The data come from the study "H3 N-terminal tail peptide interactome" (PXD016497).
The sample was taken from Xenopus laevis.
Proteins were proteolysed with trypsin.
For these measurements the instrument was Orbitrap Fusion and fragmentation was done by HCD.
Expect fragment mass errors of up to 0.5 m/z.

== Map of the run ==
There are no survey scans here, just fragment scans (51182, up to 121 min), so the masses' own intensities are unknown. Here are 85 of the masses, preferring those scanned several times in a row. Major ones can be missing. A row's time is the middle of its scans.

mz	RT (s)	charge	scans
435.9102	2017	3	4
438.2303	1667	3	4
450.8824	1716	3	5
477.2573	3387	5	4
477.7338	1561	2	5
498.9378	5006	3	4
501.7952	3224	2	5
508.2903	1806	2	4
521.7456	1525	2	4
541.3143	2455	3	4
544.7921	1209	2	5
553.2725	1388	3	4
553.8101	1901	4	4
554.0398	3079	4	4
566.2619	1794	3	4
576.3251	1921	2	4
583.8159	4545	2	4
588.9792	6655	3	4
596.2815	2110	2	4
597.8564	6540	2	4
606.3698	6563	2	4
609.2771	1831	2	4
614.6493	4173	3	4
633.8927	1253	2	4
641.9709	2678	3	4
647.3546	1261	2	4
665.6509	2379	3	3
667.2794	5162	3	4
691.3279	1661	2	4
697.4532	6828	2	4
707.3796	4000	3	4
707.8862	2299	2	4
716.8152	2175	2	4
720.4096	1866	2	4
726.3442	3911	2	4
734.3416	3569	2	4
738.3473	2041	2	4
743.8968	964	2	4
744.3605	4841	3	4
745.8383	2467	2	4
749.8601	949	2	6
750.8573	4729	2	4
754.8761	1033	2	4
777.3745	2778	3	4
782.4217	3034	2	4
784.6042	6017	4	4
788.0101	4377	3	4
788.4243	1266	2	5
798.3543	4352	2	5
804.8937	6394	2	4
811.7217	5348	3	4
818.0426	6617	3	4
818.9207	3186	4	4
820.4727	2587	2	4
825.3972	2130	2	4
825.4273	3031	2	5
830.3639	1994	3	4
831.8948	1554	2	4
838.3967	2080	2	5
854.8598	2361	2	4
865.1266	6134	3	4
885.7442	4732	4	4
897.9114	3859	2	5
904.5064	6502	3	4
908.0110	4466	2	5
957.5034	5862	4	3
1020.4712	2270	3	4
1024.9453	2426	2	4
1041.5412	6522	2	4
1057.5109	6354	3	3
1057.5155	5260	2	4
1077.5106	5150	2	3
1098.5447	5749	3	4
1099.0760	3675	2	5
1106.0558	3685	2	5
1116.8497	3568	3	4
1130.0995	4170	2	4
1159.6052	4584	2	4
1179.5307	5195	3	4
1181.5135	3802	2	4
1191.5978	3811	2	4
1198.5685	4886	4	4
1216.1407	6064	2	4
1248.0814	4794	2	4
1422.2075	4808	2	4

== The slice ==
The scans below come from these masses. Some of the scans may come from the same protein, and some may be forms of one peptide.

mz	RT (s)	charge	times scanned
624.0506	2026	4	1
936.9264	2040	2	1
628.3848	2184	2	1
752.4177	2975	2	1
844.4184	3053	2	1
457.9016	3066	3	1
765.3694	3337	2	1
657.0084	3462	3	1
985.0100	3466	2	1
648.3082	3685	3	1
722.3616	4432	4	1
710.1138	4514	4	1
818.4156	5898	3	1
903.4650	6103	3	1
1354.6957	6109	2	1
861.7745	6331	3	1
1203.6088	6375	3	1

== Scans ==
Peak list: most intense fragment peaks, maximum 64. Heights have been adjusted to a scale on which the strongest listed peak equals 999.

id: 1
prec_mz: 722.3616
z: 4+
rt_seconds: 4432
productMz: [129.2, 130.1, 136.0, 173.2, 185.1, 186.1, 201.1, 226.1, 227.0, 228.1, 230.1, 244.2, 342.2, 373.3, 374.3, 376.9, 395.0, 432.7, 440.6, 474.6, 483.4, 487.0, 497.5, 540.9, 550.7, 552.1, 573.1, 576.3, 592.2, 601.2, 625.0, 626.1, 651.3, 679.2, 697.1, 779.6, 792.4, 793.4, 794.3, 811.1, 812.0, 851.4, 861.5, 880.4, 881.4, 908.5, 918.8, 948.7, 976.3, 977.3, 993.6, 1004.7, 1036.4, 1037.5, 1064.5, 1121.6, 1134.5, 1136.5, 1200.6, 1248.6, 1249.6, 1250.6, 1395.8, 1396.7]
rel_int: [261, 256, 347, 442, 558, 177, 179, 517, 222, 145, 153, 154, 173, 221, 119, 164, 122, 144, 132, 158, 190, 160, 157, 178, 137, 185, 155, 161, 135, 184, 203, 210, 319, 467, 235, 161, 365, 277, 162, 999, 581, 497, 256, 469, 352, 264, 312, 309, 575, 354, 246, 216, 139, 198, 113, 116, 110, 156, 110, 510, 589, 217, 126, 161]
Candidate sequences: {"GHNGWVTQIATTPQFPDMILSSSRDK": "99%"}
Labelled peaks: 811.1: y14++ | 1249.6: b12-NH3+ | 1248.6: y11+ | 880.4: b8+ | 679.2: y6+ | 792.4: y7+ | 651.3: b6+ | 129.2: y1-H2O+ | 861.5: y15++ | 993.6: b9+ | 1250.6: b12-NH3+ isotope | 625.0: y11++ or b12-H2O++ | 552.1: b5+ | 376.9: b7++ | 576.3: y10++ | 497.5: b9++ | 244.2: y2-H2O+ or y4-H2O++ | 592.2: y5+ | 440.6: b8++ | 1395.8: y12+ | 1064.5: b10+ | 1134.5: y10-NH3+

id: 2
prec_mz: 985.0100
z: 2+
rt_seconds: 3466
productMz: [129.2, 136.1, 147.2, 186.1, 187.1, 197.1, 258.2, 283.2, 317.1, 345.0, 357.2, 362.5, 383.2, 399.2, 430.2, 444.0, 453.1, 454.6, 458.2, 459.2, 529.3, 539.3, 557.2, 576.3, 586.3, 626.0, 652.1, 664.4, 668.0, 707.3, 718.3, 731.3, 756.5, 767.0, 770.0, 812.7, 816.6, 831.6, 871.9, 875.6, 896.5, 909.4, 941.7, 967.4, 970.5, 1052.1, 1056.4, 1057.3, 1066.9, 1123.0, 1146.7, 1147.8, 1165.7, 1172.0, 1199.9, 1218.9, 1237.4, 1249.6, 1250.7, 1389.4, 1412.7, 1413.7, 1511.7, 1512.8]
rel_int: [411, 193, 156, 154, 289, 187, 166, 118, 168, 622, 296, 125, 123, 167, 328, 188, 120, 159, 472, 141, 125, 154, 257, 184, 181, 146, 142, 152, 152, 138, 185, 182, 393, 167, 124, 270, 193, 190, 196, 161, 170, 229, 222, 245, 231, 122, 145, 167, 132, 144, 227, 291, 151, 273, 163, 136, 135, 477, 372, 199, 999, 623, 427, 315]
Candidate sequences: {"ASGEIVYCGQVFEKTPLK": "99%"}
Labelled peaks: 1412.7: y12+ | 1413.7: y12+ isotope | 345.0: b4+ | 1249.6: y11+ | 458.2: y4+ | 1511.7: y13+ or b14+ | 129.2: y1-H2O+ | 756.5: y13++ or b14++ | 1250.7: y11+ isotope | 430.2: a5+ | 357.2: y3+ | 557.2: b6+ | 1146.7: y10+ | 136.1: immonium Y | 586.3: y5+ | 317.1: a4+ | 147.2: y1+ | 539.3: b6-H2O+ | 459.2: y4+ isotope | 1237.4: b12-NH3+ | 529.3: a6+

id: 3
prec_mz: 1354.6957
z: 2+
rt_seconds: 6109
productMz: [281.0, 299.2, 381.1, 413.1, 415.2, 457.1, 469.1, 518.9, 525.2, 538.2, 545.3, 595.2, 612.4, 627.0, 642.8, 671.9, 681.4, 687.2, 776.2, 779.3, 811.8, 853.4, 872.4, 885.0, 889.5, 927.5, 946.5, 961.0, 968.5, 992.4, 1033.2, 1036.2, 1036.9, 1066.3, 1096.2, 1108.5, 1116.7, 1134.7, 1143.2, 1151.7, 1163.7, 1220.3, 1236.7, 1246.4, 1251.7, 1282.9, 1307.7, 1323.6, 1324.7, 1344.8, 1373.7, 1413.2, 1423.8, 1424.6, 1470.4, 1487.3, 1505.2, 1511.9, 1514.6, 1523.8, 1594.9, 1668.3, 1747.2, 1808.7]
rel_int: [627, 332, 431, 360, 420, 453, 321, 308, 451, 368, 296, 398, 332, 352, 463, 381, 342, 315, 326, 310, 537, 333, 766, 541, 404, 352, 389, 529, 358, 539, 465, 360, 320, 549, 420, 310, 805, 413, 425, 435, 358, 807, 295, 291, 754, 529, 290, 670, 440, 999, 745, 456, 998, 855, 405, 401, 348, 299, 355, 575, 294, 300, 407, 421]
Candidate sequences: {"YISNPNSIILAVTAANTDMATSEALK": "60%"}
Labelled peaks: 1423.8: y14+ | 1424.6: y14+ isotope | 872.4: b8-NH3+ | 1251.7: y12+ | 889.5: b8+ | 1511.9: b15-NH3+

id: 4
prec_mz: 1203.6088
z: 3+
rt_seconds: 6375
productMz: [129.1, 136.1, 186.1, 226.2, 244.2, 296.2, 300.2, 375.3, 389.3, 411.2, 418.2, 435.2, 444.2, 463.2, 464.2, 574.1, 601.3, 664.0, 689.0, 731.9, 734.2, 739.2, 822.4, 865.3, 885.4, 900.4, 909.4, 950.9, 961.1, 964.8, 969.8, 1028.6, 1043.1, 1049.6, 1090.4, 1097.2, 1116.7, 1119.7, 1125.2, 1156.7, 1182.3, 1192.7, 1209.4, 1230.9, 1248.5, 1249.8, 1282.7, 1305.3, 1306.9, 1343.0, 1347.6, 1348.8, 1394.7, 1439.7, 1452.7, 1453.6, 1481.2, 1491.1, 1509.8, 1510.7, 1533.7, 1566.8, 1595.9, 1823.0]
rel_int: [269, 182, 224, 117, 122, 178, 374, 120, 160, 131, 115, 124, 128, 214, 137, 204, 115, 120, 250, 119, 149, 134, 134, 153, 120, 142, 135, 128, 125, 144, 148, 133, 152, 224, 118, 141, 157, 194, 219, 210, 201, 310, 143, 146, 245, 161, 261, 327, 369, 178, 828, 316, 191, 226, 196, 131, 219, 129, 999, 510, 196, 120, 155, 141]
Candidate sequences: {"NANYKPVLVTEITDELHFYIQ(deam)DVETGTQLEK": "60%", "NANYKPVLVTEITDELHFYIQDVETGTQLEK via the M+1 peak": "15%", "NANYKPVLVTEITDELHFYIQDVETGTQ(deam)LEK": "5%"}
Labelled peaks for the leading candidate: 1509.8: y26++ | 300.2: b3+ | 1305.3: y22++ | 129.1: y1-H2O+ | 1248.5: y11+ | 186.1: b2+ | 1049.6: y27+++ | 463.2: b4+ | 1119.7: y10+ | 136.1: immonium Y | 296.2: b5++ | 389.3: y3+ | 1043.1: b18++ | 969.8: b17++ | 900.4: b8+ | 435.2: a4+ | 601.3: y5-NH3+

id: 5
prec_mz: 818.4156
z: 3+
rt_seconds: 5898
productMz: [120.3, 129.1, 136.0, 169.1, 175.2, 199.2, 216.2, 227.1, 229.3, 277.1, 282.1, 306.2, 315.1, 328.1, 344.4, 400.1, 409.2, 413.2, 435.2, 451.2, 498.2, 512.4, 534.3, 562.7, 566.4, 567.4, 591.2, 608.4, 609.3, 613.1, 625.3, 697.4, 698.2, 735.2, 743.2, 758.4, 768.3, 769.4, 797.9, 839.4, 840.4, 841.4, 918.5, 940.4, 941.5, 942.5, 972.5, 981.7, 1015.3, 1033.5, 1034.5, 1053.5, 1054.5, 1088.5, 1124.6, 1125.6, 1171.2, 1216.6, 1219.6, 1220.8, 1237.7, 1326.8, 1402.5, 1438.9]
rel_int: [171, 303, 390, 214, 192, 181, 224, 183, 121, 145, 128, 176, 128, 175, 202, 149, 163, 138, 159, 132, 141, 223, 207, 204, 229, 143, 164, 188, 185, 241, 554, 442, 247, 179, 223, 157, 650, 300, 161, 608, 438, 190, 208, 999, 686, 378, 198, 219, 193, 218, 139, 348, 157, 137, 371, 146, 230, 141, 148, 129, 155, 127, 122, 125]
Candidate sequences: {"SKQPAIPESLADYLTAAYVEMR": "99%"}
Labelled peaks: 940.4: y8+ | 941.5: y8+ isotope | 768.3: y6+ | 839.4: y7+ | 625.3: b6+ | 697.4: y5+ | 136.0: immonium Y | 1053.5: y9+ | 769.4: y6+ isotope | 698.2: y5+ isotope | 216.2: b2+ | 512.4: b5+ | 1033.5: b10-H2O+ | 534.3: y4+ | 175.2: y1+ | 199.2: b2-NH3+ | 306.2: y2+ | 435.2: y3+ | 1054.5: y9+ isotope | 758.4: y13++ | 1237.7: b12+ | 1219.6: b12-H2O+ | 1216.6: y10+ | 413.2: a4+ | 1220.8: b12-H2O+ isotope | 1402.5: y12+

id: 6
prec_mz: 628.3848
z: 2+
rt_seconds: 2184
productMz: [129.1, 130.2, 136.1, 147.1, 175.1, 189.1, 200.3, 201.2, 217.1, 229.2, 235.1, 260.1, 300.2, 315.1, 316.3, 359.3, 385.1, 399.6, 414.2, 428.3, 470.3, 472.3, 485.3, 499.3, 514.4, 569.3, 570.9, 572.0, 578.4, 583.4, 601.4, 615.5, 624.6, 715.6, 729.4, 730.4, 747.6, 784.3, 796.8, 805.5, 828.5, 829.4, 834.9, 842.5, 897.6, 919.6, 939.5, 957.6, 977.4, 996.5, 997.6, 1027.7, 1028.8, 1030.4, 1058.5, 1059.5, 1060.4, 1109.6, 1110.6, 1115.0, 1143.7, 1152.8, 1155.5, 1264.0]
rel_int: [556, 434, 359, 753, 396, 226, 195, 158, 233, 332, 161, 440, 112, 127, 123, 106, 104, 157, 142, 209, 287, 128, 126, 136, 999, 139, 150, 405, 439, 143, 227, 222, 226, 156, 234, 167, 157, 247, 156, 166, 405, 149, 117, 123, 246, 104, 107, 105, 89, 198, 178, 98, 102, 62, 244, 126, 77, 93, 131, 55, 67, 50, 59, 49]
Candidate sequences: {"LDAQVKEIVLK": "99%"}
Labelled peaks: 514.4: y9++ | 147.1: y1+ | 129.1: y1-H2O+ | 260.1: y2+ | 572.0: y10++ | 828.5: y7+ | 229.2: b2+ | 784.3: b7+ | 897.6: b8+ | 729.4: y6+ | 601.4: y5+ | 428.3: b4+ | 996.5: b9+ | 829.4: y7+ isotope | 583.4: y5-H2O+ | 472.3: y4+ | 300.2: b3+ | 939.5: y8-NH3+ | 359.3: y3+ | 1027.7: y9+ | 1109.6: b10+

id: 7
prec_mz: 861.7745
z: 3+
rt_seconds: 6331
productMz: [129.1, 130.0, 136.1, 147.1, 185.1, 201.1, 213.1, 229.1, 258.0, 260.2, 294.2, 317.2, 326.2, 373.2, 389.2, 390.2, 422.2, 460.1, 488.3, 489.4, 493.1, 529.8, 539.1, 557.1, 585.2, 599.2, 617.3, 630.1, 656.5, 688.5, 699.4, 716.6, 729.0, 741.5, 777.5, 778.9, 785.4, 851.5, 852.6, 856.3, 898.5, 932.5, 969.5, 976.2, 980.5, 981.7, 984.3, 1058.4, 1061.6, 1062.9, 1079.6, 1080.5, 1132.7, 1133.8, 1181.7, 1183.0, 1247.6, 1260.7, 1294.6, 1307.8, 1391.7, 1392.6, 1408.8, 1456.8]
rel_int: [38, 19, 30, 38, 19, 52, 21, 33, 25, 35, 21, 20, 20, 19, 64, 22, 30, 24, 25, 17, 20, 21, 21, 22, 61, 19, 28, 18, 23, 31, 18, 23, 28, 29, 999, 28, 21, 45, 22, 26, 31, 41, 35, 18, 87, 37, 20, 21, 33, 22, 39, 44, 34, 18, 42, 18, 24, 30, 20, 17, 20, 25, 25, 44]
Candidate sequences: {"VGESSPPSAYTVTDLVEYSIVIEK": "99%"}
Labelled peaks: 980.5: y8+ | 389.2: y3+ | 851.5: y7+ | 1079.6: y9+ | 147.1: y1+ | 981.7: y8+ isotope | 1061.6: y9-H2O+ | 688.5: y6+ | 136.1: immonium Y | 741.5: b8+ | 1408.8: y12+ | 460.1: b5+ | 852.6: y7+ isotope | 390.2: y3+ isotope | 1058.4: b11-H2O+ | 373.2: b4+

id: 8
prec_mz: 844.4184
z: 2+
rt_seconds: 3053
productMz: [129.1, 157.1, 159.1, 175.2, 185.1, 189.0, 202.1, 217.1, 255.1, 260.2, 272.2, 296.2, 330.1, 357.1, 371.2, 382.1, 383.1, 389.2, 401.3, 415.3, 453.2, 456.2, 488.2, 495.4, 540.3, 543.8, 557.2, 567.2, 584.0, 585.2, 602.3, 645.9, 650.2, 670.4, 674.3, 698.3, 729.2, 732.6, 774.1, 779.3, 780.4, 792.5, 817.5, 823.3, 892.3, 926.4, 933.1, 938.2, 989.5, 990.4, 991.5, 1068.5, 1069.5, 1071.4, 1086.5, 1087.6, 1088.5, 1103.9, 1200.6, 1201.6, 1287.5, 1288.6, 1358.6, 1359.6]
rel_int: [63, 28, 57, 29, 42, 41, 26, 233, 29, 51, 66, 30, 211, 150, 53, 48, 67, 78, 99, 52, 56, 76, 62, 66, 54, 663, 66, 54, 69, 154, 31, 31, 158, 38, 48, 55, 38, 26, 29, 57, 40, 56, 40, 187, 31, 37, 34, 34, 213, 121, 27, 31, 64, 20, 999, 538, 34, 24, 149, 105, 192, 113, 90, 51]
Candidate sequences: {"SEIASNPPLEGSFSPR": "99%"}
Labelled peaks: 1086.5: y10+ | 543.8: y10++ | 1087.6: y10+ isotope | 217.1: b2+ | 989.5: y9+ | 330.1: b3+ | 1287.5: y12+ | 650.2: y6+ | 585.2: b6-NH3+ | 1200.6: y11+ | 990.4: y9+ isotope | 1288.6: y12+ isotope | 1201.6: y11+ isotope | 401.3: b4+ | 1358.6: y13+ | 383.1: b4-H2O+ | 272.2: y2+ | 1069.5: y10-NH3+ | 1359.6: y13+ isotope | 189.0: a2+ | 1068.5: y10-H2O+ | 602.3: b6+ | 175.2: y1+ | 255.1: y2-NH3+ | 157.1: y1-H2O+

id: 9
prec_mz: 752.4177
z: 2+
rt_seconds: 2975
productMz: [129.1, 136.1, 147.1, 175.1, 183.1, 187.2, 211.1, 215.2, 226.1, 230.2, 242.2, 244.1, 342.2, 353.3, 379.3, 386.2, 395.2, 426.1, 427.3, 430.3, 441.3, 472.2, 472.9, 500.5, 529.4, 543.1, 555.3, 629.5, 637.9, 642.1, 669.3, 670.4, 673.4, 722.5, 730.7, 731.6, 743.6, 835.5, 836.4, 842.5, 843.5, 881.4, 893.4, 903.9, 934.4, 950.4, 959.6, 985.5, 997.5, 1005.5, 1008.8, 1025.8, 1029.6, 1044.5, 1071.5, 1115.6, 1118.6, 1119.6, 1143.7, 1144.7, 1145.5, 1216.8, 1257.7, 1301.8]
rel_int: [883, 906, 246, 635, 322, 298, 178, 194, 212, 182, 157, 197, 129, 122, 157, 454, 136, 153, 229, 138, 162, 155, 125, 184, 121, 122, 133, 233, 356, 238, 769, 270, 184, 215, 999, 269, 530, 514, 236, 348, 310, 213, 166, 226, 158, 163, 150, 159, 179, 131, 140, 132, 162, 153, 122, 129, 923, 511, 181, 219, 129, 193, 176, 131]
Candidate sequences: {"TQRPADVIFSTIR": "99%"}
Labelled peaks: 1118.6: y10+ | 669.3: b6+ | 175.1: y1+ | 743.6: precursor-H2O++ | 835.5: y7+ | 1119.6: y10+ isotope | 386.2: b3+ | 637.9: y11++ | 670.4: b6+ isotope | 836.4: y7+ isotope | 881.4: b8+ | 230.2: b2+ | 1257.7: y11-NH3+ | 950.4: y8+ | 441.3: b8++ | 1115.6: b10+

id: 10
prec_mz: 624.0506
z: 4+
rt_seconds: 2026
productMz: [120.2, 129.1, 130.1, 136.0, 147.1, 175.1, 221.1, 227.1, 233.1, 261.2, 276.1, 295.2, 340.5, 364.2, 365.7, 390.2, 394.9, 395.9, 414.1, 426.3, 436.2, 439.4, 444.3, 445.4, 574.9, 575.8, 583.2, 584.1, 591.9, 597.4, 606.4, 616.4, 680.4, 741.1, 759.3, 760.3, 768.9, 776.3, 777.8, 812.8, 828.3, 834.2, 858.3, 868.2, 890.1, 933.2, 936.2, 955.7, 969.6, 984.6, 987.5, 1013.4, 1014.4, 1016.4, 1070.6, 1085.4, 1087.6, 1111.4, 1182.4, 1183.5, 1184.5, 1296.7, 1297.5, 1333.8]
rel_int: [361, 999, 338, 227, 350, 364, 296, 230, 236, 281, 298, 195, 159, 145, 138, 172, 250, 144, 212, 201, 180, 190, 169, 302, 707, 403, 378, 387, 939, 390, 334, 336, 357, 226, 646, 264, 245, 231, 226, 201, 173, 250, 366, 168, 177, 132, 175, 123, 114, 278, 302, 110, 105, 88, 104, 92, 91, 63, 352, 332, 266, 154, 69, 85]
Candidate sequences: {"GSEDHPSASTTKLPEEFFEKEK": "99%"}
Labelled peaks: 129.1: y1-H2O+ | 591.9: y9++ | 120.2: immonium F | 680.4: y5+ | 1182.4: y9+ | 147.1: y1+ | 1183.5: y9+ isotope | 276.1: y2+ | 984.6: y17++ | 834.2: b16++ | 936.2: y16++ | 868.2: b9+ | 1085.4: y8+

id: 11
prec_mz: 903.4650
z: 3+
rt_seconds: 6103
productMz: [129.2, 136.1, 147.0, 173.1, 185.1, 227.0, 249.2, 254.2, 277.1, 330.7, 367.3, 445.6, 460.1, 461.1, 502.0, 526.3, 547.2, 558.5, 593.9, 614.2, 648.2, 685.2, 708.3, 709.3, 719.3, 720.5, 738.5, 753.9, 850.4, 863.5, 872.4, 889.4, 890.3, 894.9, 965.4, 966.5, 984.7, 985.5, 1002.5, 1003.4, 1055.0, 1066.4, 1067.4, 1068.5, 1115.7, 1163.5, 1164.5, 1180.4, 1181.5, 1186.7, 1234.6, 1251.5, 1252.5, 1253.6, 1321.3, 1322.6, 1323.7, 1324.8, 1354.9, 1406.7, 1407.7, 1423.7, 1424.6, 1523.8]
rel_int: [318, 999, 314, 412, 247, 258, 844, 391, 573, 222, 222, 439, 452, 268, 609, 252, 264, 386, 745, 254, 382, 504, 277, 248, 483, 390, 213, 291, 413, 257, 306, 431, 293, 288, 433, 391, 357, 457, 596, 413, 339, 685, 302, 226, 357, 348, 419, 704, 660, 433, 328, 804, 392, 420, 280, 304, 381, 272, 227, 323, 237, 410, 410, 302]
Candidate sequences: {"YISNPNSIILAVTAANTDMATSEALK": "99%"}
Labelled peaks: 136.1: immonium Y | 249.2: a2+ | 1251.5: y12+ | 1180.4: y11+ | 1066.4: y10+ | 1181.5: y11+ isotope | 1002.5: b9+ | 277.1: b2+ | 719.3: y7+ | 460.1: y4+ | 965.4: y9+ | 1186.7: b11+ | 889.4: b8+ | 850.4: y8+ | 1003.4: b9+ isotope | 1424.6: y14+ isotope | 1423.7: y14+ | 1252.5: y12+ isotope | 648.2: y6+ | 147.0: y1+ | 872.4: b17++ | 1322.6: y13+ | 1067.4: y10+ isotope | 890.3: b8+ isotope | 547.2: y5+ | 863.5: b17-H2O++

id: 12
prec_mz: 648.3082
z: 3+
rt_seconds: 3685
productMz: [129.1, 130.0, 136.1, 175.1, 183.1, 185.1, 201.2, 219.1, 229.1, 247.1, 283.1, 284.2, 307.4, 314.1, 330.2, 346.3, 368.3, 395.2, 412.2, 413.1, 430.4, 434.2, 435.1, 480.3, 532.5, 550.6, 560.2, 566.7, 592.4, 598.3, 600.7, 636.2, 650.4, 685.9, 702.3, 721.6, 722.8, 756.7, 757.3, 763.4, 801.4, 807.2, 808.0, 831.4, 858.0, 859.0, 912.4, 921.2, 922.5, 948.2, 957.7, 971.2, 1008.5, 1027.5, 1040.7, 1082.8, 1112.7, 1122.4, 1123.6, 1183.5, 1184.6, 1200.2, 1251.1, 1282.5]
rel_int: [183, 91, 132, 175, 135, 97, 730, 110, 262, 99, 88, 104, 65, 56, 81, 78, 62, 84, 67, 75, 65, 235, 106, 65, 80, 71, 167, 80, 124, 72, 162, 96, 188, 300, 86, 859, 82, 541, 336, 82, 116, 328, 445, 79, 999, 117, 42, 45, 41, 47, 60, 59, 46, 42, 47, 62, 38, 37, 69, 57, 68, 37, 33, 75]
Candidate sequences: {"DLTTAAAVTQCYRDMGAR": "99%"}
Labelled peaks: 858.0: y16++ | 721.6: y13++ | 201.2: a2+ | 756.7: y14++ | 807.2: y15++ | 685.9: y12++ | 229.1: b2+ | 434.2: y4+ | 650.4: y11++ | 175.1: y1+ | 600.7: y10++ | 136.1: immonium Y | 330.2: b3+ | 413.1: b4-H2O+ | 971.2: y8+ | 1183.5: y10-NH3+

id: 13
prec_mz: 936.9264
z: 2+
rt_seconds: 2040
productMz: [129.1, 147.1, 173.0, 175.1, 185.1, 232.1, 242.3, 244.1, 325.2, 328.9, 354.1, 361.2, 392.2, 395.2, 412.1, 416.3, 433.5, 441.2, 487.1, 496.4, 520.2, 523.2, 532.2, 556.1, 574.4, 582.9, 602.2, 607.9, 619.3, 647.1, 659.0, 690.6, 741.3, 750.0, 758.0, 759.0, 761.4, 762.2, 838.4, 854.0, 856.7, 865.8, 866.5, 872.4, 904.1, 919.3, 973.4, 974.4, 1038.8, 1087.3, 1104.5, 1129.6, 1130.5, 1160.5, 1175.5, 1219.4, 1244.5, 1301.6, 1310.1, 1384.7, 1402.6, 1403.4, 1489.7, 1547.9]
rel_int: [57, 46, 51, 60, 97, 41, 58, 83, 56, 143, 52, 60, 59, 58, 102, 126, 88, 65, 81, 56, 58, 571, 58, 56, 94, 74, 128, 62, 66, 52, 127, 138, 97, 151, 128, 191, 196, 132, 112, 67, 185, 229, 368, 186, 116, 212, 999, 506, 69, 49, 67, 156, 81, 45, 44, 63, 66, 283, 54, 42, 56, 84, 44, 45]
Candidate sequences: {"AAPSGSTGDGVPDAGTGNWR": "99%"}
Labelled peaks: 973.4: y9+ | 974.4: y9+ isotope | 1301.6: y13+ | 865.8: y18++ | 761.4: y7+ | 872.4: a11+ | 1129.6: y11+ | 1130.5: y11+ isotope | 1244.5: y12+ | 175.1: y1+ | 361.2: y2+ | 532.2: y4+ | 1402.6: y14+ | 1489.7: y15+ | 1384.7: y14-H2O+

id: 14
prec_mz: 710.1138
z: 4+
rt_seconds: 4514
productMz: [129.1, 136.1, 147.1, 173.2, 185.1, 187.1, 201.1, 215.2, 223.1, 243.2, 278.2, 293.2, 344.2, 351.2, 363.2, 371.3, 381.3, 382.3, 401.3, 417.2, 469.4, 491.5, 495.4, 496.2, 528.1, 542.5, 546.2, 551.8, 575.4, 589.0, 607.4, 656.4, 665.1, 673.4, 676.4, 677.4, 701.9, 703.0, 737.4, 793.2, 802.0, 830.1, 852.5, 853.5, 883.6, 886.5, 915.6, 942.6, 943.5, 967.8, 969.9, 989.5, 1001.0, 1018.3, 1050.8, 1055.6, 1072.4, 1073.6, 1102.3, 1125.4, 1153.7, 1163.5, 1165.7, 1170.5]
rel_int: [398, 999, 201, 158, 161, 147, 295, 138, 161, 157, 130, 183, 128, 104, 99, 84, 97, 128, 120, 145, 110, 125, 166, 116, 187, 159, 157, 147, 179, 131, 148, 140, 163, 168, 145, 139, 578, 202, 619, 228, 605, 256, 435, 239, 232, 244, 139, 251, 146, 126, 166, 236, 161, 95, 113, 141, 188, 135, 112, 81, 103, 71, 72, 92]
Candidate sequences: {"LATLEMEGNLYEAGGSVIHPLNIHMK": "99%"}
Labelled peaks: 136.1: immonium Y | 737.4: y14++ or y6-H2O+ | 802.0: y15++ | 701.9: y13++ | 852.5: y7+ | 129.1: y1-H2O+ | 853.5: y7+ isotope | 989.5: y8+ | 883.6: y16++ | 147.1: y1+ | 1072.4: b10+ | 528.1: y4+ or b5+ | 673.4: y12++ | 495.4: y8++ | 185.1: b2+ | 551.8: y9++ | 1073.6: b10+ isotope | 278.2: y2+ | 381.3: b4-H2O+ | 371.3: a4+

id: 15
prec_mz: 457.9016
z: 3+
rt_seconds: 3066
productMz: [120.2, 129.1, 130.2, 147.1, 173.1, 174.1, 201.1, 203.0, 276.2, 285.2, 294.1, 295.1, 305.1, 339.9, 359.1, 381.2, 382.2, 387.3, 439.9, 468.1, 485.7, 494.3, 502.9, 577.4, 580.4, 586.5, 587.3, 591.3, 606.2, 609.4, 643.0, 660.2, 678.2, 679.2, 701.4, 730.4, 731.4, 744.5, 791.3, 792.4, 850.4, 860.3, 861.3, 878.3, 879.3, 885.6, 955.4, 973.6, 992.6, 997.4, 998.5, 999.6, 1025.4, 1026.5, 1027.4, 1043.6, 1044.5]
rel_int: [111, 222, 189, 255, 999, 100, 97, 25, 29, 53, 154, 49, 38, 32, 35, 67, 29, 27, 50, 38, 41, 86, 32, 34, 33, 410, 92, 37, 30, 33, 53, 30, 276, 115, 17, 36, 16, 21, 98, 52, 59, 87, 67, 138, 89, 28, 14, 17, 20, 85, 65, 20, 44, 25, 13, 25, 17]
Candidate sequences: {"SLSDRGFDLSFK": "99%"}
Labelled peaks: 173.1: a2+ | 586.5: y10++ | 147.1: y1+ | 129.1: y1-H2O+ | 294.1: y2+ | 878.3: b8+ | 120.2: immonium F | 201.1: b2+ | 879.3: b8+ isotope | 860.3: b8-H2O+ | 494.3: y4+ | 381.2: y3+ | 643.0: y11++ | 439.9: b8++ | 485.7: y8++ | 305.1: y5++ | 591.3: y5-H2O+ | 609.4: y5+ | 276.2: y2-H2O+

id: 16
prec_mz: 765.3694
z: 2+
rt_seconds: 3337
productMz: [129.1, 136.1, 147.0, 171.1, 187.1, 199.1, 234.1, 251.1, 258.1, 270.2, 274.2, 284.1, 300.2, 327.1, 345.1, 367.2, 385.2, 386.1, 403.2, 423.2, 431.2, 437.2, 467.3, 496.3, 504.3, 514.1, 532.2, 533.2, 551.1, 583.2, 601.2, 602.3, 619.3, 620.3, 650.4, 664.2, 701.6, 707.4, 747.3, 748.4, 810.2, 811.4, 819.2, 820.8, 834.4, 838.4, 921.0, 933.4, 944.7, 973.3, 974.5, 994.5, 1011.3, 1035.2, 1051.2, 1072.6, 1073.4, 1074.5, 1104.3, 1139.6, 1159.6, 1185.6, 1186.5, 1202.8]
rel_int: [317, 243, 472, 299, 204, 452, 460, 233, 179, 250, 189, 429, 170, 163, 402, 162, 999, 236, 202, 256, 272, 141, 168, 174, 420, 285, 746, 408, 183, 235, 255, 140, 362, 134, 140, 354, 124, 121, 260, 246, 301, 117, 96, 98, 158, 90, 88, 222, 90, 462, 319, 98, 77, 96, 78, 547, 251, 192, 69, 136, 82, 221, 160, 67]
Against scan 2, this peptide measures about 439.28 Da lighter. Recurring here: scan 2's b4+ and y1+. Moved by the same mass: that scan's y10+ to 707.4 (y6+ here), y11+ to 810.2 (y7+ here), y12+ to 973.3 (y8+ here).
Candidate sequences: {"ASGEIVYCGQVFEK": "98%"}
Labelled peaks: 1072.6: y9+ | 147.0: y1+ | 973.3: y8+ | 345.1: b4+ | 974.5: y8+ isotope | 810.2: y7+ | 423.2: y3+ | 1073.4: y9+ isotope | 136.1: immonium Y | 1185.6: y10+ | 258.1: y2-H2O+ | 327.1: b4-H2O+ | 1186.5: y10+ isotope | 650.4: y5+ | 707.4: y6+ | 811.4: y7+ isotope

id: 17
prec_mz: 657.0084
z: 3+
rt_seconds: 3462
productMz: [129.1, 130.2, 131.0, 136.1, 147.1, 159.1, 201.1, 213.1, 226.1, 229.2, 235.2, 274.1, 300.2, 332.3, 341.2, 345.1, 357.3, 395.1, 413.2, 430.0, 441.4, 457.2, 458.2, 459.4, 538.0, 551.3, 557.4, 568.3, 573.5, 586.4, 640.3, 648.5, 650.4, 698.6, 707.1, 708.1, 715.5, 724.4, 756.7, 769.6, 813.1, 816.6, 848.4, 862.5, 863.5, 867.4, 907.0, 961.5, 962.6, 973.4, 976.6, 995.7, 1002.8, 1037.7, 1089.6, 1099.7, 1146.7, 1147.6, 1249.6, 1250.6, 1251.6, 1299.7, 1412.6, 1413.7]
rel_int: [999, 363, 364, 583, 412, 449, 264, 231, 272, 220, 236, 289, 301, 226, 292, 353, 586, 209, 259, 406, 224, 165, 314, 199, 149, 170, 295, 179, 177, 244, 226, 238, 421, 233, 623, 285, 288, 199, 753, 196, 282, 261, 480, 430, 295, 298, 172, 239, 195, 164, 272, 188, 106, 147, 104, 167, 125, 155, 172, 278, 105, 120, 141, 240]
Same neutral mass as scan 2, in a different charge state and at about the same time. Shared peaks include that scan's b4+, y1+, y3+, y5+, y10+, y11+ and y12+.
Candidate sequences: {"ASGEIVYCGQVFEKTPLK": "99%"}
Labelled peaks: 129.1: y1-H2O+ | 756.7: y13++ or b14++ | 707.1: y12++ | 357.3: y3+ | 136.1: immonium Y | 159.1: b2+ | 862.5: y7+ | 147.1: y1+ | 131.0: a2+ | 345.1: b4+ | 458.2: b5+ or y4+ | 863.5: y7+ isotope | 715.5: y6+ | 813.1: y14++ | 586.4: y5+ | 961.5: y8+ | 568.3: y5-H2O+ | 1249.6: y11+ | 1412.6: y12+ | 1146.7: y10+ | 1089.6: y9+

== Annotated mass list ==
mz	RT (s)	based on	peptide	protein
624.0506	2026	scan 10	GSEDHPSASTTKLPEEFFEKEK	znf830
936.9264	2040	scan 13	AAPSGSTGDGVPDAGTGNWR	a variant or close relative of dnm1l.L
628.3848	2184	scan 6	LDAQVKEIVLK	rpn1.L
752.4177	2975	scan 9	TQRPADVIFSTIR	mcm7-b (or a close relative)
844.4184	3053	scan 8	SEIASNPPLEGSFSPR	snd1.L
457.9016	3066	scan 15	SLSDRGFDLSFK	ddost
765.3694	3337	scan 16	ASGEIVYCGQVFEK	60S ribosomal protein L18a (A0A974HR59)
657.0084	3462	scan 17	ASGEIVYCGQVFEKTPLK	60S ribosomal protein L18a (A0A974HR59)
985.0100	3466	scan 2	ASGEIVYCGQVFEKTPLK	60S ribosomal protein L18a (A0A974HR59)
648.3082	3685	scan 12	DLTTAAAVTQCYRDMGAR	60S ribosomal protein L18a (A0A974HR59)
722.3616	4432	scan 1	GHNGWVTQIATTPQFPDMILSSSRDK	rack1.L
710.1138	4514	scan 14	LATLEMEGNLYEAGGSVIHPLNIHMK	pcyox1.L
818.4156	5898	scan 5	SKQPAIPESLADYLTAAYVEMR	mcm7-b
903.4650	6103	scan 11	YISNPNSIILAVTAANTDMATSEALK	dnm1l.L
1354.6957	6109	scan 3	YISNPNSIILAVTAANTDMATSEALK (uncertain)	dnm1l.L, if the peptide is right
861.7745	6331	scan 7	VGESSPPSAYTVTDLVEYSIVIEK	ddost
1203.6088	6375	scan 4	NANYKPVLVTEITDELHFYIQ(deam)DVETGTQLEK (modification uncertain)	snd1.L

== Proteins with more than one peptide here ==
- Scans 2, 12, 16 and 17: 3 peptides of 60S ribosomal protein L18a (XELAEV_18021206mg, A0A974HR59). These scans cover residues 78-95 and 120-137 of its 197 residues.
- Scans 4 and 8: 2 peptides of Staphylococcal nuclease domain-containing protein (snd1.L, A0A8J0ULR2). These scans cover residues 676-706 and 713-728 of its 907 residues.
- Scans 5 and 9: 2 peptides of DNA replication licensing factor mcm7-B (mcm7-b, Q7ZXB1). These scans cover residues 567-588 and 653-665 of its 720 residues. 1 of the peptides could also come from a close relative.
- Scans 7 and 15: 2 peptides of Dolichyl-diphosphooligosaccharide--protein glycosyltransferase 48 kDa subunit (ddost, Q6GNR9). These scans cover residues 48-59 and 298-321 of its 438 residues.
- Scans 11 and 13: 2 peptides of Dynamin-1-like protein (dnm1l.L, A0A8J1MGP2) or of its close relatives. Scan 3 may belong here too.